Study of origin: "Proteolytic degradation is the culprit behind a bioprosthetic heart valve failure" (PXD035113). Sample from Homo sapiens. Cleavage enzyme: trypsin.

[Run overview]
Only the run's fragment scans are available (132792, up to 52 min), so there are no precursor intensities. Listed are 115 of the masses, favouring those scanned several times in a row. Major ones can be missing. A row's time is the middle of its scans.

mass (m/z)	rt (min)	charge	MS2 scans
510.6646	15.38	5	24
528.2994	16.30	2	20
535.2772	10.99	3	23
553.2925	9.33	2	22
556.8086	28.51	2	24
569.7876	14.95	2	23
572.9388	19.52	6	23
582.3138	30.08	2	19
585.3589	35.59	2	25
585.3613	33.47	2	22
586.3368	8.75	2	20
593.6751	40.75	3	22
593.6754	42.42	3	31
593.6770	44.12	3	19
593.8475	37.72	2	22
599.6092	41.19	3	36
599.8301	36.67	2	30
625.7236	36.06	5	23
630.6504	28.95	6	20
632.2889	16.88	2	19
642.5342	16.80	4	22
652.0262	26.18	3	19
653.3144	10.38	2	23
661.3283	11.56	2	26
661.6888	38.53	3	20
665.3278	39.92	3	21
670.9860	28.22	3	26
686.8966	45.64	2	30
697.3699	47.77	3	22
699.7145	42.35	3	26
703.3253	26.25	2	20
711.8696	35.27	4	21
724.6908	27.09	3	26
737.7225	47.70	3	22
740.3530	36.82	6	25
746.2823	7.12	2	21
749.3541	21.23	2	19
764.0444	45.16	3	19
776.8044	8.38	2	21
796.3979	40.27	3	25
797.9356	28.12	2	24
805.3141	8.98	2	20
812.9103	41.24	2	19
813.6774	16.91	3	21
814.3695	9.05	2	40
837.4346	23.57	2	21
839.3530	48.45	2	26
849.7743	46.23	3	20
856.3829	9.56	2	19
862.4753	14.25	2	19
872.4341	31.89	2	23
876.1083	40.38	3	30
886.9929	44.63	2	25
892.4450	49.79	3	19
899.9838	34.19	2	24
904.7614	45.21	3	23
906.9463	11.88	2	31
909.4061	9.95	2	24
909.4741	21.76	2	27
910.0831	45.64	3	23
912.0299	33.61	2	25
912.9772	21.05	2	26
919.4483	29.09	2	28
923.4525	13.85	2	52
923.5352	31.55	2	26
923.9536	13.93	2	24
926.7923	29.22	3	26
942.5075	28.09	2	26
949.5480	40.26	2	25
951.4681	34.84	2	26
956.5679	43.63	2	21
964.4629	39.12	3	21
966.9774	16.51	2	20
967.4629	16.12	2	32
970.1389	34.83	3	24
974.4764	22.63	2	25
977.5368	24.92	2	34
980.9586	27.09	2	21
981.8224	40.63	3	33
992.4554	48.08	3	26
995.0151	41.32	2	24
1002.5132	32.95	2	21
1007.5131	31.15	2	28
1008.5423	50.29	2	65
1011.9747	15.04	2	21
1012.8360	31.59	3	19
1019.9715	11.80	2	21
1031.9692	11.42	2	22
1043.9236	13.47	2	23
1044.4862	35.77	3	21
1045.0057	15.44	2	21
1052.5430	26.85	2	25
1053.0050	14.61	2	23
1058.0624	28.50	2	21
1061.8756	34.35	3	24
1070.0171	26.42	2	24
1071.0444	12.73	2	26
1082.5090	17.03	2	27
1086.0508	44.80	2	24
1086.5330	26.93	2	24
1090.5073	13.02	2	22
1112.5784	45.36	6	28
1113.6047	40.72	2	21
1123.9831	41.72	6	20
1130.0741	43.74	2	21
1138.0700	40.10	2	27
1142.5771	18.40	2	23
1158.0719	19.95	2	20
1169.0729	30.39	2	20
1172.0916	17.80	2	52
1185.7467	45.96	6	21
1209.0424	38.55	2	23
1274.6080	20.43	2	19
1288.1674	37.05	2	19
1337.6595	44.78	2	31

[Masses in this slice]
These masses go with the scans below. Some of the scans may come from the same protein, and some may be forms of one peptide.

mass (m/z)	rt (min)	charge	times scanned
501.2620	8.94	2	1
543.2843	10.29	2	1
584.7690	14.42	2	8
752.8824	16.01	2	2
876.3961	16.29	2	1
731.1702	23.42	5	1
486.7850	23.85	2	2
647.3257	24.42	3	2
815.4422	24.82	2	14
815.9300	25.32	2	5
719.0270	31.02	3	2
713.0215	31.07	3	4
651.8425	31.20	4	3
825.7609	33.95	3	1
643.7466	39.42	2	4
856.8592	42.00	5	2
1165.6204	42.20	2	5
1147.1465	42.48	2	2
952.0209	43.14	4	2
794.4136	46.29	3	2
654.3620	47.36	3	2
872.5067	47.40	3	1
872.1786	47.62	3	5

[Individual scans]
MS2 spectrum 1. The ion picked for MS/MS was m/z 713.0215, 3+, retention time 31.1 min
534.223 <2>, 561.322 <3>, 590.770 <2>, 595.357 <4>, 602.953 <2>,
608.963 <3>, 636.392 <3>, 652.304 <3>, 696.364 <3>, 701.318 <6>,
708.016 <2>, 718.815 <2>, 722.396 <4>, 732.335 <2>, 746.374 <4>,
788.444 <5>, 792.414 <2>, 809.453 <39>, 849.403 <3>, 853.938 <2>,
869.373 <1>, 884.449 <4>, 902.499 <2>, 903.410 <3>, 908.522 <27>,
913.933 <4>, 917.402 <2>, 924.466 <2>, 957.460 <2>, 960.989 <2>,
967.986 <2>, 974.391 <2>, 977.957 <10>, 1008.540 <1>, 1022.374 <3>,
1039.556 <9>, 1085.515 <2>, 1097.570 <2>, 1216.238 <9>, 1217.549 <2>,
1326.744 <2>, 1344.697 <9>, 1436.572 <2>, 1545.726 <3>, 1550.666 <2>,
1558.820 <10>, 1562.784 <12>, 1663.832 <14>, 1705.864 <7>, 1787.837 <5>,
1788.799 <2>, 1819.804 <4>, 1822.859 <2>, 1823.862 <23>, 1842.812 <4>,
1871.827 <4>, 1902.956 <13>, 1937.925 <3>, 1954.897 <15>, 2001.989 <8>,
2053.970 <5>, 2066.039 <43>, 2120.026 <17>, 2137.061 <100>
Sequences that fit:
* AYT(-18.01)NFDAERDALNIETAIK (30%)
Fragment annotation: 561.322 y5; 722.396 y13++; 732.335 b13++; 788.444 y7; 1558.820 y14; 1705.864 y15; 1788.799 b16-H2O; 1902.956 y17; 2066.039 y18; 2137.061 precursor

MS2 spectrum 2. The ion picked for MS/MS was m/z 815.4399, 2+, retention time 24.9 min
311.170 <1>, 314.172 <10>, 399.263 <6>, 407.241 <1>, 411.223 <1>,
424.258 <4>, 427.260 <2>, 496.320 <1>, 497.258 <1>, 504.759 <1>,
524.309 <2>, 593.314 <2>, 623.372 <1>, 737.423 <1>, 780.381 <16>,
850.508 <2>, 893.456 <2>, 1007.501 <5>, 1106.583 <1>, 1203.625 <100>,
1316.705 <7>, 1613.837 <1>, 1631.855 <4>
Sequences that fit:
* VDVIPVNLPGEHGQR (99%)
Fragment annotation: 311.170 int(PVN); 314.172 b3; 399.263 a4; 424.258 int(IPVN); 427.260 b4; 497.258 y4; 524.309 b5; 593.314 y11-H2O++; 623.372 b6; 737.423 b7; 780.381 y7; 850.508 b8; 893.456 y8; 1007.501 y9; 1106.583 y10; 1203.625 y11; 1316.705 y12

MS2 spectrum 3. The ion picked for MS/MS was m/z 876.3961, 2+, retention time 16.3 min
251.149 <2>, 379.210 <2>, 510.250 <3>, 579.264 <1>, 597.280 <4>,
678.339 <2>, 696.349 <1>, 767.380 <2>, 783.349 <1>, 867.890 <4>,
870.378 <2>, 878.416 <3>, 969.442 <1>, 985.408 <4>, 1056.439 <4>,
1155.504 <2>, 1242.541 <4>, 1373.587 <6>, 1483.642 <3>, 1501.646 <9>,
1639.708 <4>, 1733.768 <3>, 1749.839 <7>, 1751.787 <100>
Sequences that fit:
* LHQMSVADSGEYVC(+57.02)R (99%)
Fragment annotation: 251.149 b2; 379.210 b3; 510.250 b4; 579.264 b5-H2O; 597.280 b5; 678.339 b6-H2O; 696.349 b6; 767.380 b7; 783.349 y6; 867.890 precursor-NH3++; 870.378 y7; 969.442 b9; 985.408 y8; 1056.439 y9; 1155.504 b11; 1242.541 y11; 1373.587 y12; 1483.642 y13-H2O; 1501.646 y13; 1751.787 precursor

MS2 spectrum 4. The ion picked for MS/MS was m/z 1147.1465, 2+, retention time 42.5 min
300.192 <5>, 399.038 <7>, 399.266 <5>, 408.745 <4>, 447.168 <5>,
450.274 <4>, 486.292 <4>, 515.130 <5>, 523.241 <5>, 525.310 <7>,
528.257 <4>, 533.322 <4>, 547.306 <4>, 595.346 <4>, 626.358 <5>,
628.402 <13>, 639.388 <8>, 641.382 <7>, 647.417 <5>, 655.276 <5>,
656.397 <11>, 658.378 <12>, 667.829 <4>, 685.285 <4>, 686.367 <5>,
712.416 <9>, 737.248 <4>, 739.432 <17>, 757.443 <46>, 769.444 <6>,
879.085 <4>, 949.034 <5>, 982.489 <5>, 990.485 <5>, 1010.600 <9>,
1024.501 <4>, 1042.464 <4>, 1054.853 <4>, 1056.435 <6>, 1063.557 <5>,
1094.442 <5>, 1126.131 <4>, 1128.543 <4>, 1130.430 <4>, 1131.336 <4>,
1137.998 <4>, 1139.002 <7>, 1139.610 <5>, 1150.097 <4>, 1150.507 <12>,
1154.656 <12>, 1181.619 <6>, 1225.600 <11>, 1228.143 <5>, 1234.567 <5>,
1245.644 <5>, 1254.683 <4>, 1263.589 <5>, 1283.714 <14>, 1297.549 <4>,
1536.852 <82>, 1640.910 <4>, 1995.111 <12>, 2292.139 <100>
Sequences that fit:
* SIVVSGLTPGVEYVYTIQVLR (85%)
Fragment annotation: 300.192 b3; 399.266 b4; 486.292 b5; 525.310 b6-H2O; 628.402 y5; 656.397 b7; 739.432 b8-H2O; 757.443 b8; 1010.600 b11; 1139.610 b12; 1154.656 y9; 1283.714 y10; 1536.852 y13

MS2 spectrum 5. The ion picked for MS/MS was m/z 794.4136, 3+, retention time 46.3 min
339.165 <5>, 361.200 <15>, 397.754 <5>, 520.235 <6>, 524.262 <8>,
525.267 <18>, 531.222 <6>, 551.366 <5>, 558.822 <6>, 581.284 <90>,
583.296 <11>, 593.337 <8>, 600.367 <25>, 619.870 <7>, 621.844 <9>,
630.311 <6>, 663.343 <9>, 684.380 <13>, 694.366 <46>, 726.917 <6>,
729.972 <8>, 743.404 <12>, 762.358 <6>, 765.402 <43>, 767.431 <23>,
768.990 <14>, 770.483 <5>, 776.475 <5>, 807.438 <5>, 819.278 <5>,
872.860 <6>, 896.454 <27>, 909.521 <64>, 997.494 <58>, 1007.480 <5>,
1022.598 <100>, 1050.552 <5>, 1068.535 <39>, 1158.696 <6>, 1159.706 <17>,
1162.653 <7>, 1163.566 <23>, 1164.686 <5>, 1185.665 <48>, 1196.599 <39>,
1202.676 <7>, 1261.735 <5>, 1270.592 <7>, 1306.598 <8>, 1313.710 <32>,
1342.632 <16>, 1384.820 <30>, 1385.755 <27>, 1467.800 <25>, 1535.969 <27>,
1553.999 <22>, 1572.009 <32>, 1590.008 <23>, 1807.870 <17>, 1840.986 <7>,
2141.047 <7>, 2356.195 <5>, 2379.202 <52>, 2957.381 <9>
Sequences that fit:
* AAARPLLTDLYQATMALGYWR (90%)
Fragment annotation: 361.200 y2; 397.754 b8++; 524.262 y3; 581.284 y4; 593.337 b11++; 684.380 b13-NH3++; 694.366 y5; 743.404 b14++; 765.402 y6; 776.475 b8-H2O; 896.454 y7; 909.521 b9; 997.494 y8; 1022.598 b10; 1068.535 y9; 1185.665 b11; 1196.599 y10; 1313.710 b12; 1342.632 y11-NH3; 1467.800 b14-H2O; 1840.986 b18-NH3

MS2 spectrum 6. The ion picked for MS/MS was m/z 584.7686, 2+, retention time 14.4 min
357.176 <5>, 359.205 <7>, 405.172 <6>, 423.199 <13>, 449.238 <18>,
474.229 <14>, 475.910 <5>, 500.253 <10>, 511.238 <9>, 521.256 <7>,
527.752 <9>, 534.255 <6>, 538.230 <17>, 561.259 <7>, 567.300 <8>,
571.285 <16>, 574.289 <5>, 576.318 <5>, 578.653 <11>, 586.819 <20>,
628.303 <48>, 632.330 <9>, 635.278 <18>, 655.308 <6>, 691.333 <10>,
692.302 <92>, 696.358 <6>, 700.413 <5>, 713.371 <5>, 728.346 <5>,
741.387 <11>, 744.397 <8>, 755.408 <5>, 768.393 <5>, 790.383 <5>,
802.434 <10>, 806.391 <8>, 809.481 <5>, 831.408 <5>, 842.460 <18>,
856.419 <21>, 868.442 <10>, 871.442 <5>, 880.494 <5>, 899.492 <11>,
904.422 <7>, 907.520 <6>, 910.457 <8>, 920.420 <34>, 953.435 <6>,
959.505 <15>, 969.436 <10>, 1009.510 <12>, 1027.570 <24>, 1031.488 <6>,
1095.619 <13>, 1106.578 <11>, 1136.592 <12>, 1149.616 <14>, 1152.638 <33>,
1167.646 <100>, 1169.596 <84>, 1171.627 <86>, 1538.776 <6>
Sequences that fit:
* FTN(+0.98)IGPDTM(+15.99)R (98%)
Fragment annotation: 359.205 y3-CH4SO; 423.199 y3; 474.229 y4-CH4SO; 511.238 y9++; 534.255 b5; 538.230 y4; 571.285 y5-CH4SO; 628.303 y6-CH4SO; 635.278 y5; 692.302 y6; 741.387 y7-CH4SO; 856.419 y8-CH4SO; 920.420 y8

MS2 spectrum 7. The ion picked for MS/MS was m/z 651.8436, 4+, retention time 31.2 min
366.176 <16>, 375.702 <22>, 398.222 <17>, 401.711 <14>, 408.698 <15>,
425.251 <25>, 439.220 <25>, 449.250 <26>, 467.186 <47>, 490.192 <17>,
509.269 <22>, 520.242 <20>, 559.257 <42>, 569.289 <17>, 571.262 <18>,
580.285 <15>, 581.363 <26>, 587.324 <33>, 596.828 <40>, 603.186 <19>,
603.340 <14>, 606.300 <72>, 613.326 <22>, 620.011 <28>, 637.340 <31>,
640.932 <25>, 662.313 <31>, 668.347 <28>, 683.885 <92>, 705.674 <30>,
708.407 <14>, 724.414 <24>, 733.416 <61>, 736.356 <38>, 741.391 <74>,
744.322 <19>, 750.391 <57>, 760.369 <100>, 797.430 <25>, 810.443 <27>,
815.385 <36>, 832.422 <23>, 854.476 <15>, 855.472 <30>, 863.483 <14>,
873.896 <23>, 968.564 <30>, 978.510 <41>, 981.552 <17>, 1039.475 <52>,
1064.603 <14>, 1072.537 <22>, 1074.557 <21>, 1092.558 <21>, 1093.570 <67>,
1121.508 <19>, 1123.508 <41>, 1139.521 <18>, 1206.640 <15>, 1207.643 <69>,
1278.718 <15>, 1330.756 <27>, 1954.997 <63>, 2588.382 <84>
Sequences that fit:
* LFHTNFYDTVGTIQLIN(+0.98)DHVKK (80%)
Fragment annotation: 398.222 b3; 467.186 int(N(+0.98)DHV); 683.885 y12++; 724.414 y13-H2O++; 733.416 y13++; 741.391 y6; 760.369 b6; 854.476 y7; 1121.508 b9-H2O; 1139.521 b9

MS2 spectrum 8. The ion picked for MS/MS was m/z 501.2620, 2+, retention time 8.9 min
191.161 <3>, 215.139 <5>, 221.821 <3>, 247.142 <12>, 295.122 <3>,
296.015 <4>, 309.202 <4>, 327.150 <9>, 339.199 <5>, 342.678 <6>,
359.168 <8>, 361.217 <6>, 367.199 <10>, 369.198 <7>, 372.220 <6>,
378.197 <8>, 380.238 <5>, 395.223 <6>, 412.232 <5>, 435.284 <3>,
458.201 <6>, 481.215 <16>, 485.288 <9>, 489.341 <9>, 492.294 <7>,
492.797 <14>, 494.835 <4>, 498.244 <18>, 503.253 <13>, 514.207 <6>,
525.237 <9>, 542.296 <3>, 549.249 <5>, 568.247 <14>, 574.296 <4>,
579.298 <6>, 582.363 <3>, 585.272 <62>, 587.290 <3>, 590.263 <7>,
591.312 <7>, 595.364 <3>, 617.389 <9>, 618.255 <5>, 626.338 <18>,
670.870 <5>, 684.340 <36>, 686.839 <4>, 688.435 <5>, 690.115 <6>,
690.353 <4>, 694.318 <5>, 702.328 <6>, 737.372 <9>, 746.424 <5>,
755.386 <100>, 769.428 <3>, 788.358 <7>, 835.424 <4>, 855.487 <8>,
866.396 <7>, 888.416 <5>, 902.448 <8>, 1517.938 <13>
Sequences that fit:
* VFAVSHGRE (99%)
Fragment annotation: 247.142 b2; 342.678 y6++; 378.197 y7++; 481.215 y4-NH3; 498.244 y4; 568.247 y5-NH3; 585.272 y5; 684.340 y6; 737.372 y7-H2O; 755.386 y7; 902.448 y8

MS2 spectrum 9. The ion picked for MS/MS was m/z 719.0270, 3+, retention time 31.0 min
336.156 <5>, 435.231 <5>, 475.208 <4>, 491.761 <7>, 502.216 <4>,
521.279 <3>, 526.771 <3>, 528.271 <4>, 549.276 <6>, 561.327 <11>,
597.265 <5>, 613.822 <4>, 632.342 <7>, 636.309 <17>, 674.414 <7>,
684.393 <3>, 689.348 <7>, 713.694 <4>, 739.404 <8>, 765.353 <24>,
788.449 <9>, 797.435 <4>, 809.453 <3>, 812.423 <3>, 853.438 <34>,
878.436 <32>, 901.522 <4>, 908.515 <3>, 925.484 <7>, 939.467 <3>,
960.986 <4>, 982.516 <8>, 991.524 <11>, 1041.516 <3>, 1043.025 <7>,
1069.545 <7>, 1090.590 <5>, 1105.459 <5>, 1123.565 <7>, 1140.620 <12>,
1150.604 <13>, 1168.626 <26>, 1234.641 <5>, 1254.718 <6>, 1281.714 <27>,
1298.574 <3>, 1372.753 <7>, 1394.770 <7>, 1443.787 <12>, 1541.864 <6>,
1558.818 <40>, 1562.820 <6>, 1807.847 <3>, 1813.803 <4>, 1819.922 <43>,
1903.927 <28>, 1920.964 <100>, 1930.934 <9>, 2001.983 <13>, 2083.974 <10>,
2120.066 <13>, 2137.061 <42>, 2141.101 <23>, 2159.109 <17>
Sequences that fit:
* AYTNFDAERDALNIETAIK (99%)
Fragment annotation: 336.156 b3; 561.327 y5; 597.265 b5; 674.414 y6; 788.449 y7; 853.438 y15++; 901.522 y8; 960.986 y17++; 1372.753 y12; 1443.787 y13; 1558.818 y14; 1807.847 b16-NH3; 1819.922 y16; 1903.927 y17-NH3; 1920.964 y17

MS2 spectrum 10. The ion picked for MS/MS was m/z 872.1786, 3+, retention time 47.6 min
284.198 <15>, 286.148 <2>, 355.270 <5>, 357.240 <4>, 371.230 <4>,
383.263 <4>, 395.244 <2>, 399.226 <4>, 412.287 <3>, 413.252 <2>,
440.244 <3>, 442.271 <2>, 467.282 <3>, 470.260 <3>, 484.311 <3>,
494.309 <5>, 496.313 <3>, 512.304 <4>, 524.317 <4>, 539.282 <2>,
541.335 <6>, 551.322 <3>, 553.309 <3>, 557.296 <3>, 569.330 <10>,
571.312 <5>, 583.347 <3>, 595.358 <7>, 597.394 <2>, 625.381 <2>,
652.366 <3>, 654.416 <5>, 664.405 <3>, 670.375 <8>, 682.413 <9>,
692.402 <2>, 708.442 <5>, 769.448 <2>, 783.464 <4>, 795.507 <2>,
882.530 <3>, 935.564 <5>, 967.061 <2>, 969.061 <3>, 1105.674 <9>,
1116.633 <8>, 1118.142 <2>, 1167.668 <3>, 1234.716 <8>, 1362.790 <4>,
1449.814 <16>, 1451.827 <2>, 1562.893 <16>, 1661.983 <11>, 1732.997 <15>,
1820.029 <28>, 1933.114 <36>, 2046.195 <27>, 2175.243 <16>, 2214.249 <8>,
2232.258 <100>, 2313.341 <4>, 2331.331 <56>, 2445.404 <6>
Sequences that fit:
* GLLVGEILSAVLSQEGINILTHLPK (99%)
Fragment annotation: 284.198 b3; 355.270 a4; 371.230 int(LSAV); 383.263 b4; 399.226 int(LVGE); 494.309 y4; 541.335 a6; 551.322 b6-H2O; 569.330 b6; 595.358 y5; 654.416 a7; 664.405 b7-H2O; 682.413 b7; 708.442 y6; 882.530 b9; 935.564 y8; 967.061 y18++; 1105.674 y10; 1116.633 y21++; 1234.716 y11; 1449.814 y13; 1562.893 y14; 1732.997 y16; 1820.029 y17; 1933.114 y18; 2046.195 y19; 2175.243 y20; 2214.249 y21-H2O; 2232.258 y21; 2331.331 y22

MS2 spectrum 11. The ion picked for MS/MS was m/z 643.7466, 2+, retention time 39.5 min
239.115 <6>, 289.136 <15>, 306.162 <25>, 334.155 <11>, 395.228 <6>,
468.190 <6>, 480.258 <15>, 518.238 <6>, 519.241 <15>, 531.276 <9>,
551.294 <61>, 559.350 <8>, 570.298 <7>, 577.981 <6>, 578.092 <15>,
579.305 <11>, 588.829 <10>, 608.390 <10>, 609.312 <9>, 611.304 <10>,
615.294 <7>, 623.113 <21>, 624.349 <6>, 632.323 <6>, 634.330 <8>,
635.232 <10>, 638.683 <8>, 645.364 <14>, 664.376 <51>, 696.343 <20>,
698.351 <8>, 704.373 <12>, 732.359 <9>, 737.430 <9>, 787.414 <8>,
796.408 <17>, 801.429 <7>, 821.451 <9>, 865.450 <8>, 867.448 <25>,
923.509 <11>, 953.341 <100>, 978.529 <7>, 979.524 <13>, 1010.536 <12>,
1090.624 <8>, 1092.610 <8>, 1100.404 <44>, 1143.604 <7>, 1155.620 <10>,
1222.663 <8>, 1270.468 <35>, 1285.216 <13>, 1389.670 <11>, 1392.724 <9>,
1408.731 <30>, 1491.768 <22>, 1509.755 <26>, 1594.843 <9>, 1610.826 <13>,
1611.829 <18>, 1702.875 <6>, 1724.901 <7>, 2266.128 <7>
Sequences that fit: no peptide assigned

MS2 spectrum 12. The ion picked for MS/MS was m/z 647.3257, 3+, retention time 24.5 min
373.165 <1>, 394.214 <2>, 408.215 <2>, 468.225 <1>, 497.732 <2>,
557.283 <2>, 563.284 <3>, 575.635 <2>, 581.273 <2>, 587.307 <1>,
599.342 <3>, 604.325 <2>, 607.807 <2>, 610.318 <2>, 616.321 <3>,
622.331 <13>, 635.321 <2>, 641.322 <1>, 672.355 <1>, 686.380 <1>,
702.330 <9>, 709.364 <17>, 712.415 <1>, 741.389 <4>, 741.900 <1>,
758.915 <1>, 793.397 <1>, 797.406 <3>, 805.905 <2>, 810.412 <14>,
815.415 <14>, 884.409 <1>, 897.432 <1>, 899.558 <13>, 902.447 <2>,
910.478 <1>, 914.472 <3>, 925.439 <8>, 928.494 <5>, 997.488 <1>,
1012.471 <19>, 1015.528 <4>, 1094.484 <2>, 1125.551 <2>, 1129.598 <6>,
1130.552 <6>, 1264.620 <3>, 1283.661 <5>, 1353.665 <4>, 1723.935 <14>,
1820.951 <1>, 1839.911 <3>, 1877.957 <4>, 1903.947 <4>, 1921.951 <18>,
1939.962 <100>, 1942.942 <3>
Sequences that fit:
* TDLEKDIISDTSGDFRK (99%)
Fragment annotation: 408.215 b7++; 497.732 y9-H2O++; 563.284 y10++; 587.307 b5; 604.325 y5-H2O; 622.331 y5; 641.322 precursor-H2O+++; 702.330 b6; 709.364 y6; 741.389 y13++; 797.406 b7-H2O; 805.905 y14++; 810.412 y7; 815.415 b7; 897.432 b16++; 925.439 y8; 928.494 b8; 1012.471 y9; 1015.528 b9; 1125.551 y10; 1130.552 b10; 1353.665 y12; 1939.962 precursor

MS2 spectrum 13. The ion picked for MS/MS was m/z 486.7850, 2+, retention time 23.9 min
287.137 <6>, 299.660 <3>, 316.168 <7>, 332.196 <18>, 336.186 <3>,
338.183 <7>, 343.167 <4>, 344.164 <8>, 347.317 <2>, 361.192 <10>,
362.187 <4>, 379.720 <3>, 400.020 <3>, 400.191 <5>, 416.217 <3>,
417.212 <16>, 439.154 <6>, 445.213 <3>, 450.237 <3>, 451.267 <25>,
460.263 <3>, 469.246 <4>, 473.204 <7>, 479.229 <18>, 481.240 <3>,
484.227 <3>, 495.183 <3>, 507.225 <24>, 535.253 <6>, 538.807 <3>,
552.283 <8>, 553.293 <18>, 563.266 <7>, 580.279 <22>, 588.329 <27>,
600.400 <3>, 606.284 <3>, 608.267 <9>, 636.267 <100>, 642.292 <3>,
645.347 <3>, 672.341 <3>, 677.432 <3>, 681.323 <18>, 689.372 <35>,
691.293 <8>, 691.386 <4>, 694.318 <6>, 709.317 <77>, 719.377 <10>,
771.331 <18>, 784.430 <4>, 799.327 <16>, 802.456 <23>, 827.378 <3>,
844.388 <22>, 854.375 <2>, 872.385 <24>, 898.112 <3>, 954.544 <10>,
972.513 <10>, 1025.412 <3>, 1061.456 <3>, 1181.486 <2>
Sequences that fit:
* GILTHLYR (99%)
Fragment annotation: 336.186 y5-H2O++; 338.183 y2; 451.267 y3; 588.329 y4; 672.341 y5-NH3; 689.372 y5; 802.456 y6

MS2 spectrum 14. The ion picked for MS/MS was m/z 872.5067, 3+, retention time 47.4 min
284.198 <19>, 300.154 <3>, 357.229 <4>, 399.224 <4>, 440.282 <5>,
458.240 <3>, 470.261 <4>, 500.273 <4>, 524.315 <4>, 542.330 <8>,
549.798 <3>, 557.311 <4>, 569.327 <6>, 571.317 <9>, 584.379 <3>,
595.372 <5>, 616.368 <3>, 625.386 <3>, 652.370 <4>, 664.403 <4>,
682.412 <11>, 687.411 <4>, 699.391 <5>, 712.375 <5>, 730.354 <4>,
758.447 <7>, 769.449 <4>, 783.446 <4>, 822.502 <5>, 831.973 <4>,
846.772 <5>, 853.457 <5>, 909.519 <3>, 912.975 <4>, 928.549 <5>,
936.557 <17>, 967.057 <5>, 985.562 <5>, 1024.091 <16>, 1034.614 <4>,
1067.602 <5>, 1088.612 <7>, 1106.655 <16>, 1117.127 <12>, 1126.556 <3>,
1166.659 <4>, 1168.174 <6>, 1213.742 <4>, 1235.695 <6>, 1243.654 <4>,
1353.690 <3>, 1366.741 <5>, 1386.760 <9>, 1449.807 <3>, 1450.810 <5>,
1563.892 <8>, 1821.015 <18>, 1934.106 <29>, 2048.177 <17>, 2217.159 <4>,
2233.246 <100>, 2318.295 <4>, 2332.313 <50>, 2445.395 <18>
Sequences that fit:
* GLLVGEILSAVLSQEGIN(+0.98)ILTHLPK (25%)
Fragment annotation: 284.198 b3; 300.154 int(GEI); 399.224 int(LVGE); 440.282 b5; 569.327 b6; 664.403 b7-H2O; 682.412 b7; 831.973 y15++; 936.557 y8; 1024.091 y19++; 1034.614 b11-H2O; 1088.612 y20++; 1106.655 y10; 1117.127 y21++; 1166.659 y22++; 1235.695 y11; 1563.892 y14; 1821.015 y17; 1934.106 y18; 2233.246 y21; 2332.313 y22; 2445.395 y23

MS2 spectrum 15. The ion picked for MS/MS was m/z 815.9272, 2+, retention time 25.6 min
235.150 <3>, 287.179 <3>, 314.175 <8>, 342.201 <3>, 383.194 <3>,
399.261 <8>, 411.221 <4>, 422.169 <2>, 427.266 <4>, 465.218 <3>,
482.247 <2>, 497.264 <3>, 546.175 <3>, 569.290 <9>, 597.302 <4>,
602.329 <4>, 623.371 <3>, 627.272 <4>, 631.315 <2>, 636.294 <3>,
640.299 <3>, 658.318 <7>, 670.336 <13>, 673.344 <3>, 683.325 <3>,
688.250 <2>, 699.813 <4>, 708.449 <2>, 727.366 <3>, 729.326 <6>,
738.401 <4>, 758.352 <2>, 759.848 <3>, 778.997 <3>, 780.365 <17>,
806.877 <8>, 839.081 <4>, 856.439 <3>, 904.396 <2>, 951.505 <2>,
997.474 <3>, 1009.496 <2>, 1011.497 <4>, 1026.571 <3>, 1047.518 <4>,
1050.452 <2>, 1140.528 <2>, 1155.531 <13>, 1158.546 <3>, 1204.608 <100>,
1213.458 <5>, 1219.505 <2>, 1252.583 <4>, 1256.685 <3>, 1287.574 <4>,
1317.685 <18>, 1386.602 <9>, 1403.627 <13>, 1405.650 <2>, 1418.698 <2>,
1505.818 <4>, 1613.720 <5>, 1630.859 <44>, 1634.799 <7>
Compared with scan 2, the neutral mass is about 0.97 Da heavier. The peaks in common include that scan's b3, b6, y4 and y7. Moved by the same mass: that scan's b7 to 738.401, y11 to 1204.608, y12 to 1317.685.
Sequences that fit:
* VDVIPVN(+0.98)LPGEHGQR (95%)
Fragment annotation: 314.175 b3; 383.194 int(N(+0.98)LPG); 497.264 y4; 623.371 b6; 683.325 y6; 738.401 b7; 780.365 y7; 1204.608 y11; 1317.685 y12; 1630.859 precursor

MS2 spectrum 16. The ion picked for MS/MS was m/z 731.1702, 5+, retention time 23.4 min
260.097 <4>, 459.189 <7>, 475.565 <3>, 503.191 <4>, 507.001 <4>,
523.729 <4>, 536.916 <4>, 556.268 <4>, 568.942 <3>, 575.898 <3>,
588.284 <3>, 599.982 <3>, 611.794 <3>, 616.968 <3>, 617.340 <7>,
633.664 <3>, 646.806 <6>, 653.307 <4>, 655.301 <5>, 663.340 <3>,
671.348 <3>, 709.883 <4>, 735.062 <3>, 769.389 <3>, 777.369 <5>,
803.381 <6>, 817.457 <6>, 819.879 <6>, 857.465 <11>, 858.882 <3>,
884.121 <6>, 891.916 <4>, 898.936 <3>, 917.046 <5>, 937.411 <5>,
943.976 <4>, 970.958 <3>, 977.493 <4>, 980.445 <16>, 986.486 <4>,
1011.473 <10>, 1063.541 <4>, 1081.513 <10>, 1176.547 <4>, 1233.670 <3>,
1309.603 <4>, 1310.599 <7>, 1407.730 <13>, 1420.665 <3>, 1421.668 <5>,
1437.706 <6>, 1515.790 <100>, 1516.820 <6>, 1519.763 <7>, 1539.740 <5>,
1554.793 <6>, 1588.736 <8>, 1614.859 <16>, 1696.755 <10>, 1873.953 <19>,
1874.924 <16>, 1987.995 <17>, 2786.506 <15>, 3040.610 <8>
Sequences that fit:
* IEPSSSHVAEGQTLDLNC(+57.02)VVPGQAHAQVTWHKR (90%)
Fragment annotation: 503.191 int(DLNC(+57.02)); 611.794 b12++; 617.340 y10++; 653.307 b13-H2O++; 663.340 y17+++; 709.883 y12++; 857.465 y15++; 1233.670 y10; 1515.790 y13; 1614.859 y14; 1873.953 y16; 1987.995 y17

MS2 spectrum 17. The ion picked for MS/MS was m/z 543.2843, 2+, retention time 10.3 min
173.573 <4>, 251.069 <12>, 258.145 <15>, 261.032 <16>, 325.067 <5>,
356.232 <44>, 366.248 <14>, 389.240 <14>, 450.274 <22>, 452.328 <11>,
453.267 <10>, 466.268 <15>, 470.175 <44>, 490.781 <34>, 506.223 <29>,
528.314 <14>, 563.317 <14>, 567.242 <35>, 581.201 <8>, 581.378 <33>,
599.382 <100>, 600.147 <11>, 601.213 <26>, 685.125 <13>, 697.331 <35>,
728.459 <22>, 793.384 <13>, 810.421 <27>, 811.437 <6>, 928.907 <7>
Sequences that fit:
* FHSDPLIEK (30%)
Fragment annotation: 258.145 y2-H2O; 389.240 y3; 599.382 y5; 697.331 b6; 810.421 b7

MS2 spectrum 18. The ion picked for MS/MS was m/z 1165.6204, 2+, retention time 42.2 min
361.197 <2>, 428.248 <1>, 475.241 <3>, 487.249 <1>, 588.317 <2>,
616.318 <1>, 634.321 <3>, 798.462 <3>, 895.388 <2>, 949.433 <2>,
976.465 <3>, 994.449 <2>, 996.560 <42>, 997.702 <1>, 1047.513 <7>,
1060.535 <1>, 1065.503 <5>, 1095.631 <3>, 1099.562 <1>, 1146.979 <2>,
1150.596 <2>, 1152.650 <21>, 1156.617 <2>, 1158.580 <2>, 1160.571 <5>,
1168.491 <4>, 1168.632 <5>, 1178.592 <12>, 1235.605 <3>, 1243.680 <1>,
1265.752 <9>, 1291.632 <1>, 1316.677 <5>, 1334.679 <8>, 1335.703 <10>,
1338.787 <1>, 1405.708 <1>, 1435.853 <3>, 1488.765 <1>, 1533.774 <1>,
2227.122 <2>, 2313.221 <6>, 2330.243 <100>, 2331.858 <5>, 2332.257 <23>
Sequences that fit:
* GQTVTFTC(+57.02)VAIGVPTPIINWR (99%)
Fragment annotation: 361.197 y2; 475.241 y3; 487.249 b5; 588.317 y4; 616.318 b6-H2O; 634.321 b6; 798.462 y6; 895.388 b8; 976.465 b9-H2O; 994.449 b9; 996.560 y8; 1065.503 b10; 1095.631 y9; 1150.596 a11; 1152.650 y10; 1156.617 precursor-H2O++; 1160.571 b11-H2O; 1178.592 b11; 1235.605 b12; 1265.752 y11; 1316.677 b13-H2O; 1334.679 b13; 1435.853 y13; 2330.243 precursor

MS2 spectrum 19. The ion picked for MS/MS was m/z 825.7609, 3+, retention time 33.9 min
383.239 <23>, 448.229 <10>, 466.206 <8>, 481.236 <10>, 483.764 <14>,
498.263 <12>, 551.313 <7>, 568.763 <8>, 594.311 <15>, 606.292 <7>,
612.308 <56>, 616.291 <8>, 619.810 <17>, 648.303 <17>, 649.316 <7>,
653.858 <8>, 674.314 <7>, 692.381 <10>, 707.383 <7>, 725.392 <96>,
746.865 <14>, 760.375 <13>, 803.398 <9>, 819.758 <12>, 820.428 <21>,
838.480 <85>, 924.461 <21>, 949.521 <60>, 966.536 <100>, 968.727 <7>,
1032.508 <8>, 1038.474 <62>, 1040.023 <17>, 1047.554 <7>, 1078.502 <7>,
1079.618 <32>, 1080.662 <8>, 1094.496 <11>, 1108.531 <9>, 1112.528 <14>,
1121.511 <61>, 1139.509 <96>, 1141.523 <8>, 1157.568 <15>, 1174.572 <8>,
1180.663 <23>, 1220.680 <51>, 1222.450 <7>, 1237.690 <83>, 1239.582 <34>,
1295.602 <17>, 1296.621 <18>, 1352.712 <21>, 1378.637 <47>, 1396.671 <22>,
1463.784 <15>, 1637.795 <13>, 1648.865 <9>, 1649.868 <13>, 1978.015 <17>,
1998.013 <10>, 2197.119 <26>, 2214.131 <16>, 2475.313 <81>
Sequences that fit:
* LFHTNFYDTVGTIQLINDHVK (99%)
Fragment annotation: 383.239 y3; 466.206 int(NDHV); 481.236 y4-NH3; 483.764 y8++; 498.263 y4; 612.308 y5; 648.303 b11++; 707.383 y6-H2O; 725.392 y6; 746.865 b13-NH3++; 760.375 b6; 819.758 precursor-H2O+++; 838.480 y7; 949.521 y8-NH3; 966.536 y8; 1038.474 b8; 1079.618 y9; 1121.511 b9-H2O; 1139.509 b9; 1180.663 y10; 1237.690 y11; 1295.602 b11; 1378.637 b12-H2O; 1637.795 b14; 1978.015 b17; 2197.119 y19-H2O

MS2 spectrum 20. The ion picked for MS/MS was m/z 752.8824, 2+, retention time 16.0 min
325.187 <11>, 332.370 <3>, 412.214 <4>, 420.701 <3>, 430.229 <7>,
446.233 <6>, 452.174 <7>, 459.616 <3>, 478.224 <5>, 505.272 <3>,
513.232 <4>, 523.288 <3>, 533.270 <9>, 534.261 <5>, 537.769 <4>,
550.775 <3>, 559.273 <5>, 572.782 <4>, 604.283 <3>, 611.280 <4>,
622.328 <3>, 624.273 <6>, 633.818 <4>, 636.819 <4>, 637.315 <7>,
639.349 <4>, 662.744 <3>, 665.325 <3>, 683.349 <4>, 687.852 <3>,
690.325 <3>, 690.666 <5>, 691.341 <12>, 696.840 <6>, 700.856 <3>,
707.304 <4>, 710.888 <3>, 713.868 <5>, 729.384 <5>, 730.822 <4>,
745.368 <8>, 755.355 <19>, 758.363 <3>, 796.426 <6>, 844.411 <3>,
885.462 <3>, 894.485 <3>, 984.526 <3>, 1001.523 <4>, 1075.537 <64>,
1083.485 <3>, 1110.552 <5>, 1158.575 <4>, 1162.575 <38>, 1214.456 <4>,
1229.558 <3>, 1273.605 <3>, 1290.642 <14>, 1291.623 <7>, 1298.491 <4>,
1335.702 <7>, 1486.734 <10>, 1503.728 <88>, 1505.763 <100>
Sequences that fit:
* LTQSPSSLSASVGDR (90%)
Fragment annotation: 325.187 b3-H2O; 412.214 b4-H2O; 430.229 b4; 446.233 y4; 533.270 y5; 572.782 y12-H2O++; 636.819 y13-H2O++; 637.315 y13-NH3++; 683.349 b7-H2O; 691.341 y7; 796.426 b8-H2O; 1075.537 y11; 1162.575 y12; 1273.605 y13-NH3; 1290.642 y13

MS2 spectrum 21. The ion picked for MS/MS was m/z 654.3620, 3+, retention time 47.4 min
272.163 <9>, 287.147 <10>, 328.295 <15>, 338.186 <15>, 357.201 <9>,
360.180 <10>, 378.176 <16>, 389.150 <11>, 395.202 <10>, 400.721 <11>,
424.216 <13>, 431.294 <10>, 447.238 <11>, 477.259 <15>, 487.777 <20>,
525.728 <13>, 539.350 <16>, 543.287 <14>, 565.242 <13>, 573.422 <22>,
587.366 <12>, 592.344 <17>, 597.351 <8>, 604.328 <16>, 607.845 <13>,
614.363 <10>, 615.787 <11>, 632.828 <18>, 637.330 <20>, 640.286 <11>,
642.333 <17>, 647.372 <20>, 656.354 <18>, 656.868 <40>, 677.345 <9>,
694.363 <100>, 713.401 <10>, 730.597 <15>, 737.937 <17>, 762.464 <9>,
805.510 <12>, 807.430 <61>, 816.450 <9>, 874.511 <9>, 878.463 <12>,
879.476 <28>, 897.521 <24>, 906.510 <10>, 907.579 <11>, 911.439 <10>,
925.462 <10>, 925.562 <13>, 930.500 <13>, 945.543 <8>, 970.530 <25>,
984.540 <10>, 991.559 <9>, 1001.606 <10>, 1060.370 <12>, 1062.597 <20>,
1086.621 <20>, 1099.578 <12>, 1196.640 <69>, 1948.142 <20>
Sequences that fit:
* SGLPNFLAVALALGELGYR (90%)
Fragment annotation: 338.186 y2; 378.176 y3-NH3; 395.202 y3; 487.777 y9-NH3++; 607.845 y12-H2O++; 637.330 y5; 694.363 y6; 737.937 y14-H2O++; 807.430 y7; 878.463 y8; 970.530 b10; 991.559 y9; 1062.597 y10

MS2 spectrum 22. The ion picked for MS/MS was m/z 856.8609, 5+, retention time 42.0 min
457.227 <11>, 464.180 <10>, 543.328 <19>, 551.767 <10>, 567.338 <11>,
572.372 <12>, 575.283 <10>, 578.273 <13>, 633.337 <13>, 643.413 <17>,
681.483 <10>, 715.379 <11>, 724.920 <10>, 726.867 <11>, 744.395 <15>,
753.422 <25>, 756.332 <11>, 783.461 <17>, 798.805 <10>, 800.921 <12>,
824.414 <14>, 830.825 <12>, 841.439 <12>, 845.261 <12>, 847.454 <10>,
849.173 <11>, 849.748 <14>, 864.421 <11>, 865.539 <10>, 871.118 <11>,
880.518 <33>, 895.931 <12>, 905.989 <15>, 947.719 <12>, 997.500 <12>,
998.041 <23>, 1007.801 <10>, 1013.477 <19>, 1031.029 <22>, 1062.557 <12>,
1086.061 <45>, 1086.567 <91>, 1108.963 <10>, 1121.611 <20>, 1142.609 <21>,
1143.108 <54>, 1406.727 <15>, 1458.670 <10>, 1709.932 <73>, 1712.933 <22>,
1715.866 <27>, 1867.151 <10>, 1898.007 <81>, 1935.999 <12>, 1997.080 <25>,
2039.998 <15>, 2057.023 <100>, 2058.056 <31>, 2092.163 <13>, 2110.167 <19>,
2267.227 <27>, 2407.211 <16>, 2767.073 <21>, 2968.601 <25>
Sequences that fit:
* MTDKNFLGRPVEVLLNDDLIVSTGFGSGLATVHVTTVVHK (90%)
Fragment annotation: 457.227 int(DDLI); 633.337 y19+++; 724.920 y14++; 744.395 b13++; 753.422 y15++; 783.461 y7; 800.921 b14++; 905.989 y18++; 1086.061 b19++; 1086.567 b19++ isotope; 1142.609 b20++; 1143.108 b20++ isotope; 1709.932 y17; 1898.007 y19; 1997.080 y20; 2039.998 b18-H2O; 2058.056 b18; 2092.163 y21-H2O; 2110.167 y21

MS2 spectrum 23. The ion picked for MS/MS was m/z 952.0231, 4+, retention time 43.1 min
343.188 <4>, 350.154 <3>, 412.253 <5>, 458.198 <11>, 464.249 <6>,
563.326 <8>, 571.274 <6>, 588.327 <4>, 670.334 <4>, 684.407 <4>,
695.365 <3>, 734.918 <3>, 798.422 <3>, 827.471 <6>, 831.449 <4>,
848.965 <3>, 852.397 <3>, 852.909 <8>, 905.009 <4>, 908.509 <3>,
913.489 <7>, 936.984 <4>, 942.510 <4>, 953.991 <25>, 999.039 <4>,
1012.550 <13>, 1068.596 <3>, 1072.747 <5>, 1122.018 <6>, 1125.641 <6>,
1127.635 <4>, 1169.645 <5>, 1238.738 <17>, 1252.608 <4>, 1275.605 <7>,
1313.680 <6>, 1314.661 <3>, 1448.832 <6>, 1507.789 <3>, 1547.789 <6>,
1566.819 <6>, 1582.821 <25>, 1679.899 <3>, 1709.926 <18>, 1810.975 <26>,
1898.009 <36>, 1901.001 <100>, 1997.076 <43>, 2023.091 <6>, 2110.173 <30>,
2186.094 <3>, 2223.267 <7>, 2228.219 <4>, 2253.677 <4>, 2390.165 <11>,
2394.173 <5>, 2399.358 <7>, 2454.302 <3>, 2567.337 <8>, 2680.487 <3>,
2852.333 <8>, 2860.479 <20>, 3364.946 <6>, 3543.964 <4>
Relative to scan 22, this peptide measures about 475.20 Da lighter. Shared peaks include scan 22's y17, y19, y20 and y21. Moved by the same mass, divided by the ion's charge: that scan's b14++ to 563.326 (b10++ here), b18 to 1582.821 (b14 here), b20++ to 905.009 (b16++ here).
Sequences that fit:
* NFLGRPVEVLLNDDLIVSTGFGSGLATVHVTTVVHK (90%)
Fragment annotation: 343.188 b6++; 563.326 b10++; 588.327 b5; 684.407 y6; 905.009 b16++; 913.489 b8; 999.039 y20++; 1012.550 b9; 1125.641 b10; 1169.645 y23++; 1238.738 b11; 1448.832 y14; 1582.821 b14; 1709.926 y17; 1810.975 y18; 1898.009 y19; 1997.076 y20; 2110.173 y21; 2223.267 y22; 2567.337 y25; 3543.964 y34

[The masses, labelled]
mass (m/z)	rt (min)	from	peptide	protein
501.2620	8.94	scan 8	VFAVSHGRE	FN1
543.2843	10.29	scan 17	FHSDPLIEK (only a guess)	C5, if the peptide is right
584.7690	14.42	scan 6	FTN(+0.98)IGPDTM(+15.99)R	FN1
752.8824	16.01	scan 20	LTQSPSSLSASVGDR	IGKV1D-13 (or a close relative)
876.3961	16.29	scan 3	LHQMSVADSGEYVC(+57.02)R	HSPG2
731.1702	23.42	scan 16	IEPSSSHVAEGQTLDLNC(+57.02)VVPGQAHAQVTWHKR	HSPG2
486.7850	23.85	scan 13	GILTHLYR	NAGK
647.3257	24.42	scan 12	TDLEKDIISDTSGDFRK	ANXA2 (or a close relative)
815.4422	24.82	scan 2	VDVIPVNLPGEHGQR	FN1
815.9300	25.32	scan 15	VDVIPVN(+0.98)LPGEHGQR	FN1
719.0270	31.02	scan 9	AYTNFDAERDALNIETAIK	ANXA2 (or a close relative)
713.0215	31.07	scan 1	AYT(-18.01)NFDAERDALNIETAIK (only a guess)	ANXA2 (or a close relative), if the peptide is right
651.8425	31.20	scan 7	LFHTNFYDTVGTIQLIN(+0.98)DHVKK (uncertain)	SERPINA4, if the peptide is right
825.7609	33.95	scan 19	LFHTNFYDTVGTIQLINDHVK	SERPINA4
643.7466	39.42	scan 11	not assigned	-
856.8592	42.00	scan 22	MTDKNFLGRPVEVLLNDDLIVSTGFGSGLATVHVTTVVHK	C5
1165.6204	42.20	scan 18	GQTVTFTC(+57.02)VAIGVPTPIINWR	HSPG2
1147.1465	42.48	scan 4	SIVVSGLTPGVEYVYTIQVLR	FN1
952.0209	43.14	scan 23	NFLGRPVEVLLNDDLIVSTGFGSGLATVHVTTVVHK	C5
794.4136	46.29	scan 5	AAARPLLTDLYQATMALGYWR	NAPRT
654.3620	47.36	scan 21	SGLPNFLAVALALGELGYR	NAPRT
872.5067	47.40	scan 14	GLLVGEILSAVLSQEGIN(+0.98)ILTHLPK (only a guess)	C5, if the peptide is right
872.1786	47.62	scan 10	GLLVGEILSAVLSQEGINILTHLPK	C5

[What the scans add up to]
- Scans 2, 4, 6, 8 and 15: 4 peptides of Fibronectin (FN1, P02751). These scans cover residues 939-953, 977-985, 1137-1157 and 1366-1375 of its 2477 residues.
- Scans 3, 16 and 18: 3 peptides of Basement membrane-specific heparan sulfate proteoglycan core protein (HSPG2, P98160). These scans cover residues 421-441, 2156-2188 and 2683-2697 of its 4391 residues.
- Scans 5 and 21: 2 peptides of Nicotinate phosphoribosyltransferase (NAPRT, Q6XQN6). These scans cover residues 11-31 and 295-313 of its 538 residues.
- Scans 9 and 12: 2 peptides of Annexin A2 (ANXA2, P07355). These scans cover residues 29-47 and 153-169 of its 339 residues. Each could also come from a close relative. Scan 1 may belong here too.
- Scans 10, 22 and 23: 3 peptides of Complement C5 (C5, P01031). These scans cover residues 981-1005 and 1328-1367 of its 1676 residues. Scans 14 and 17 may belong here too.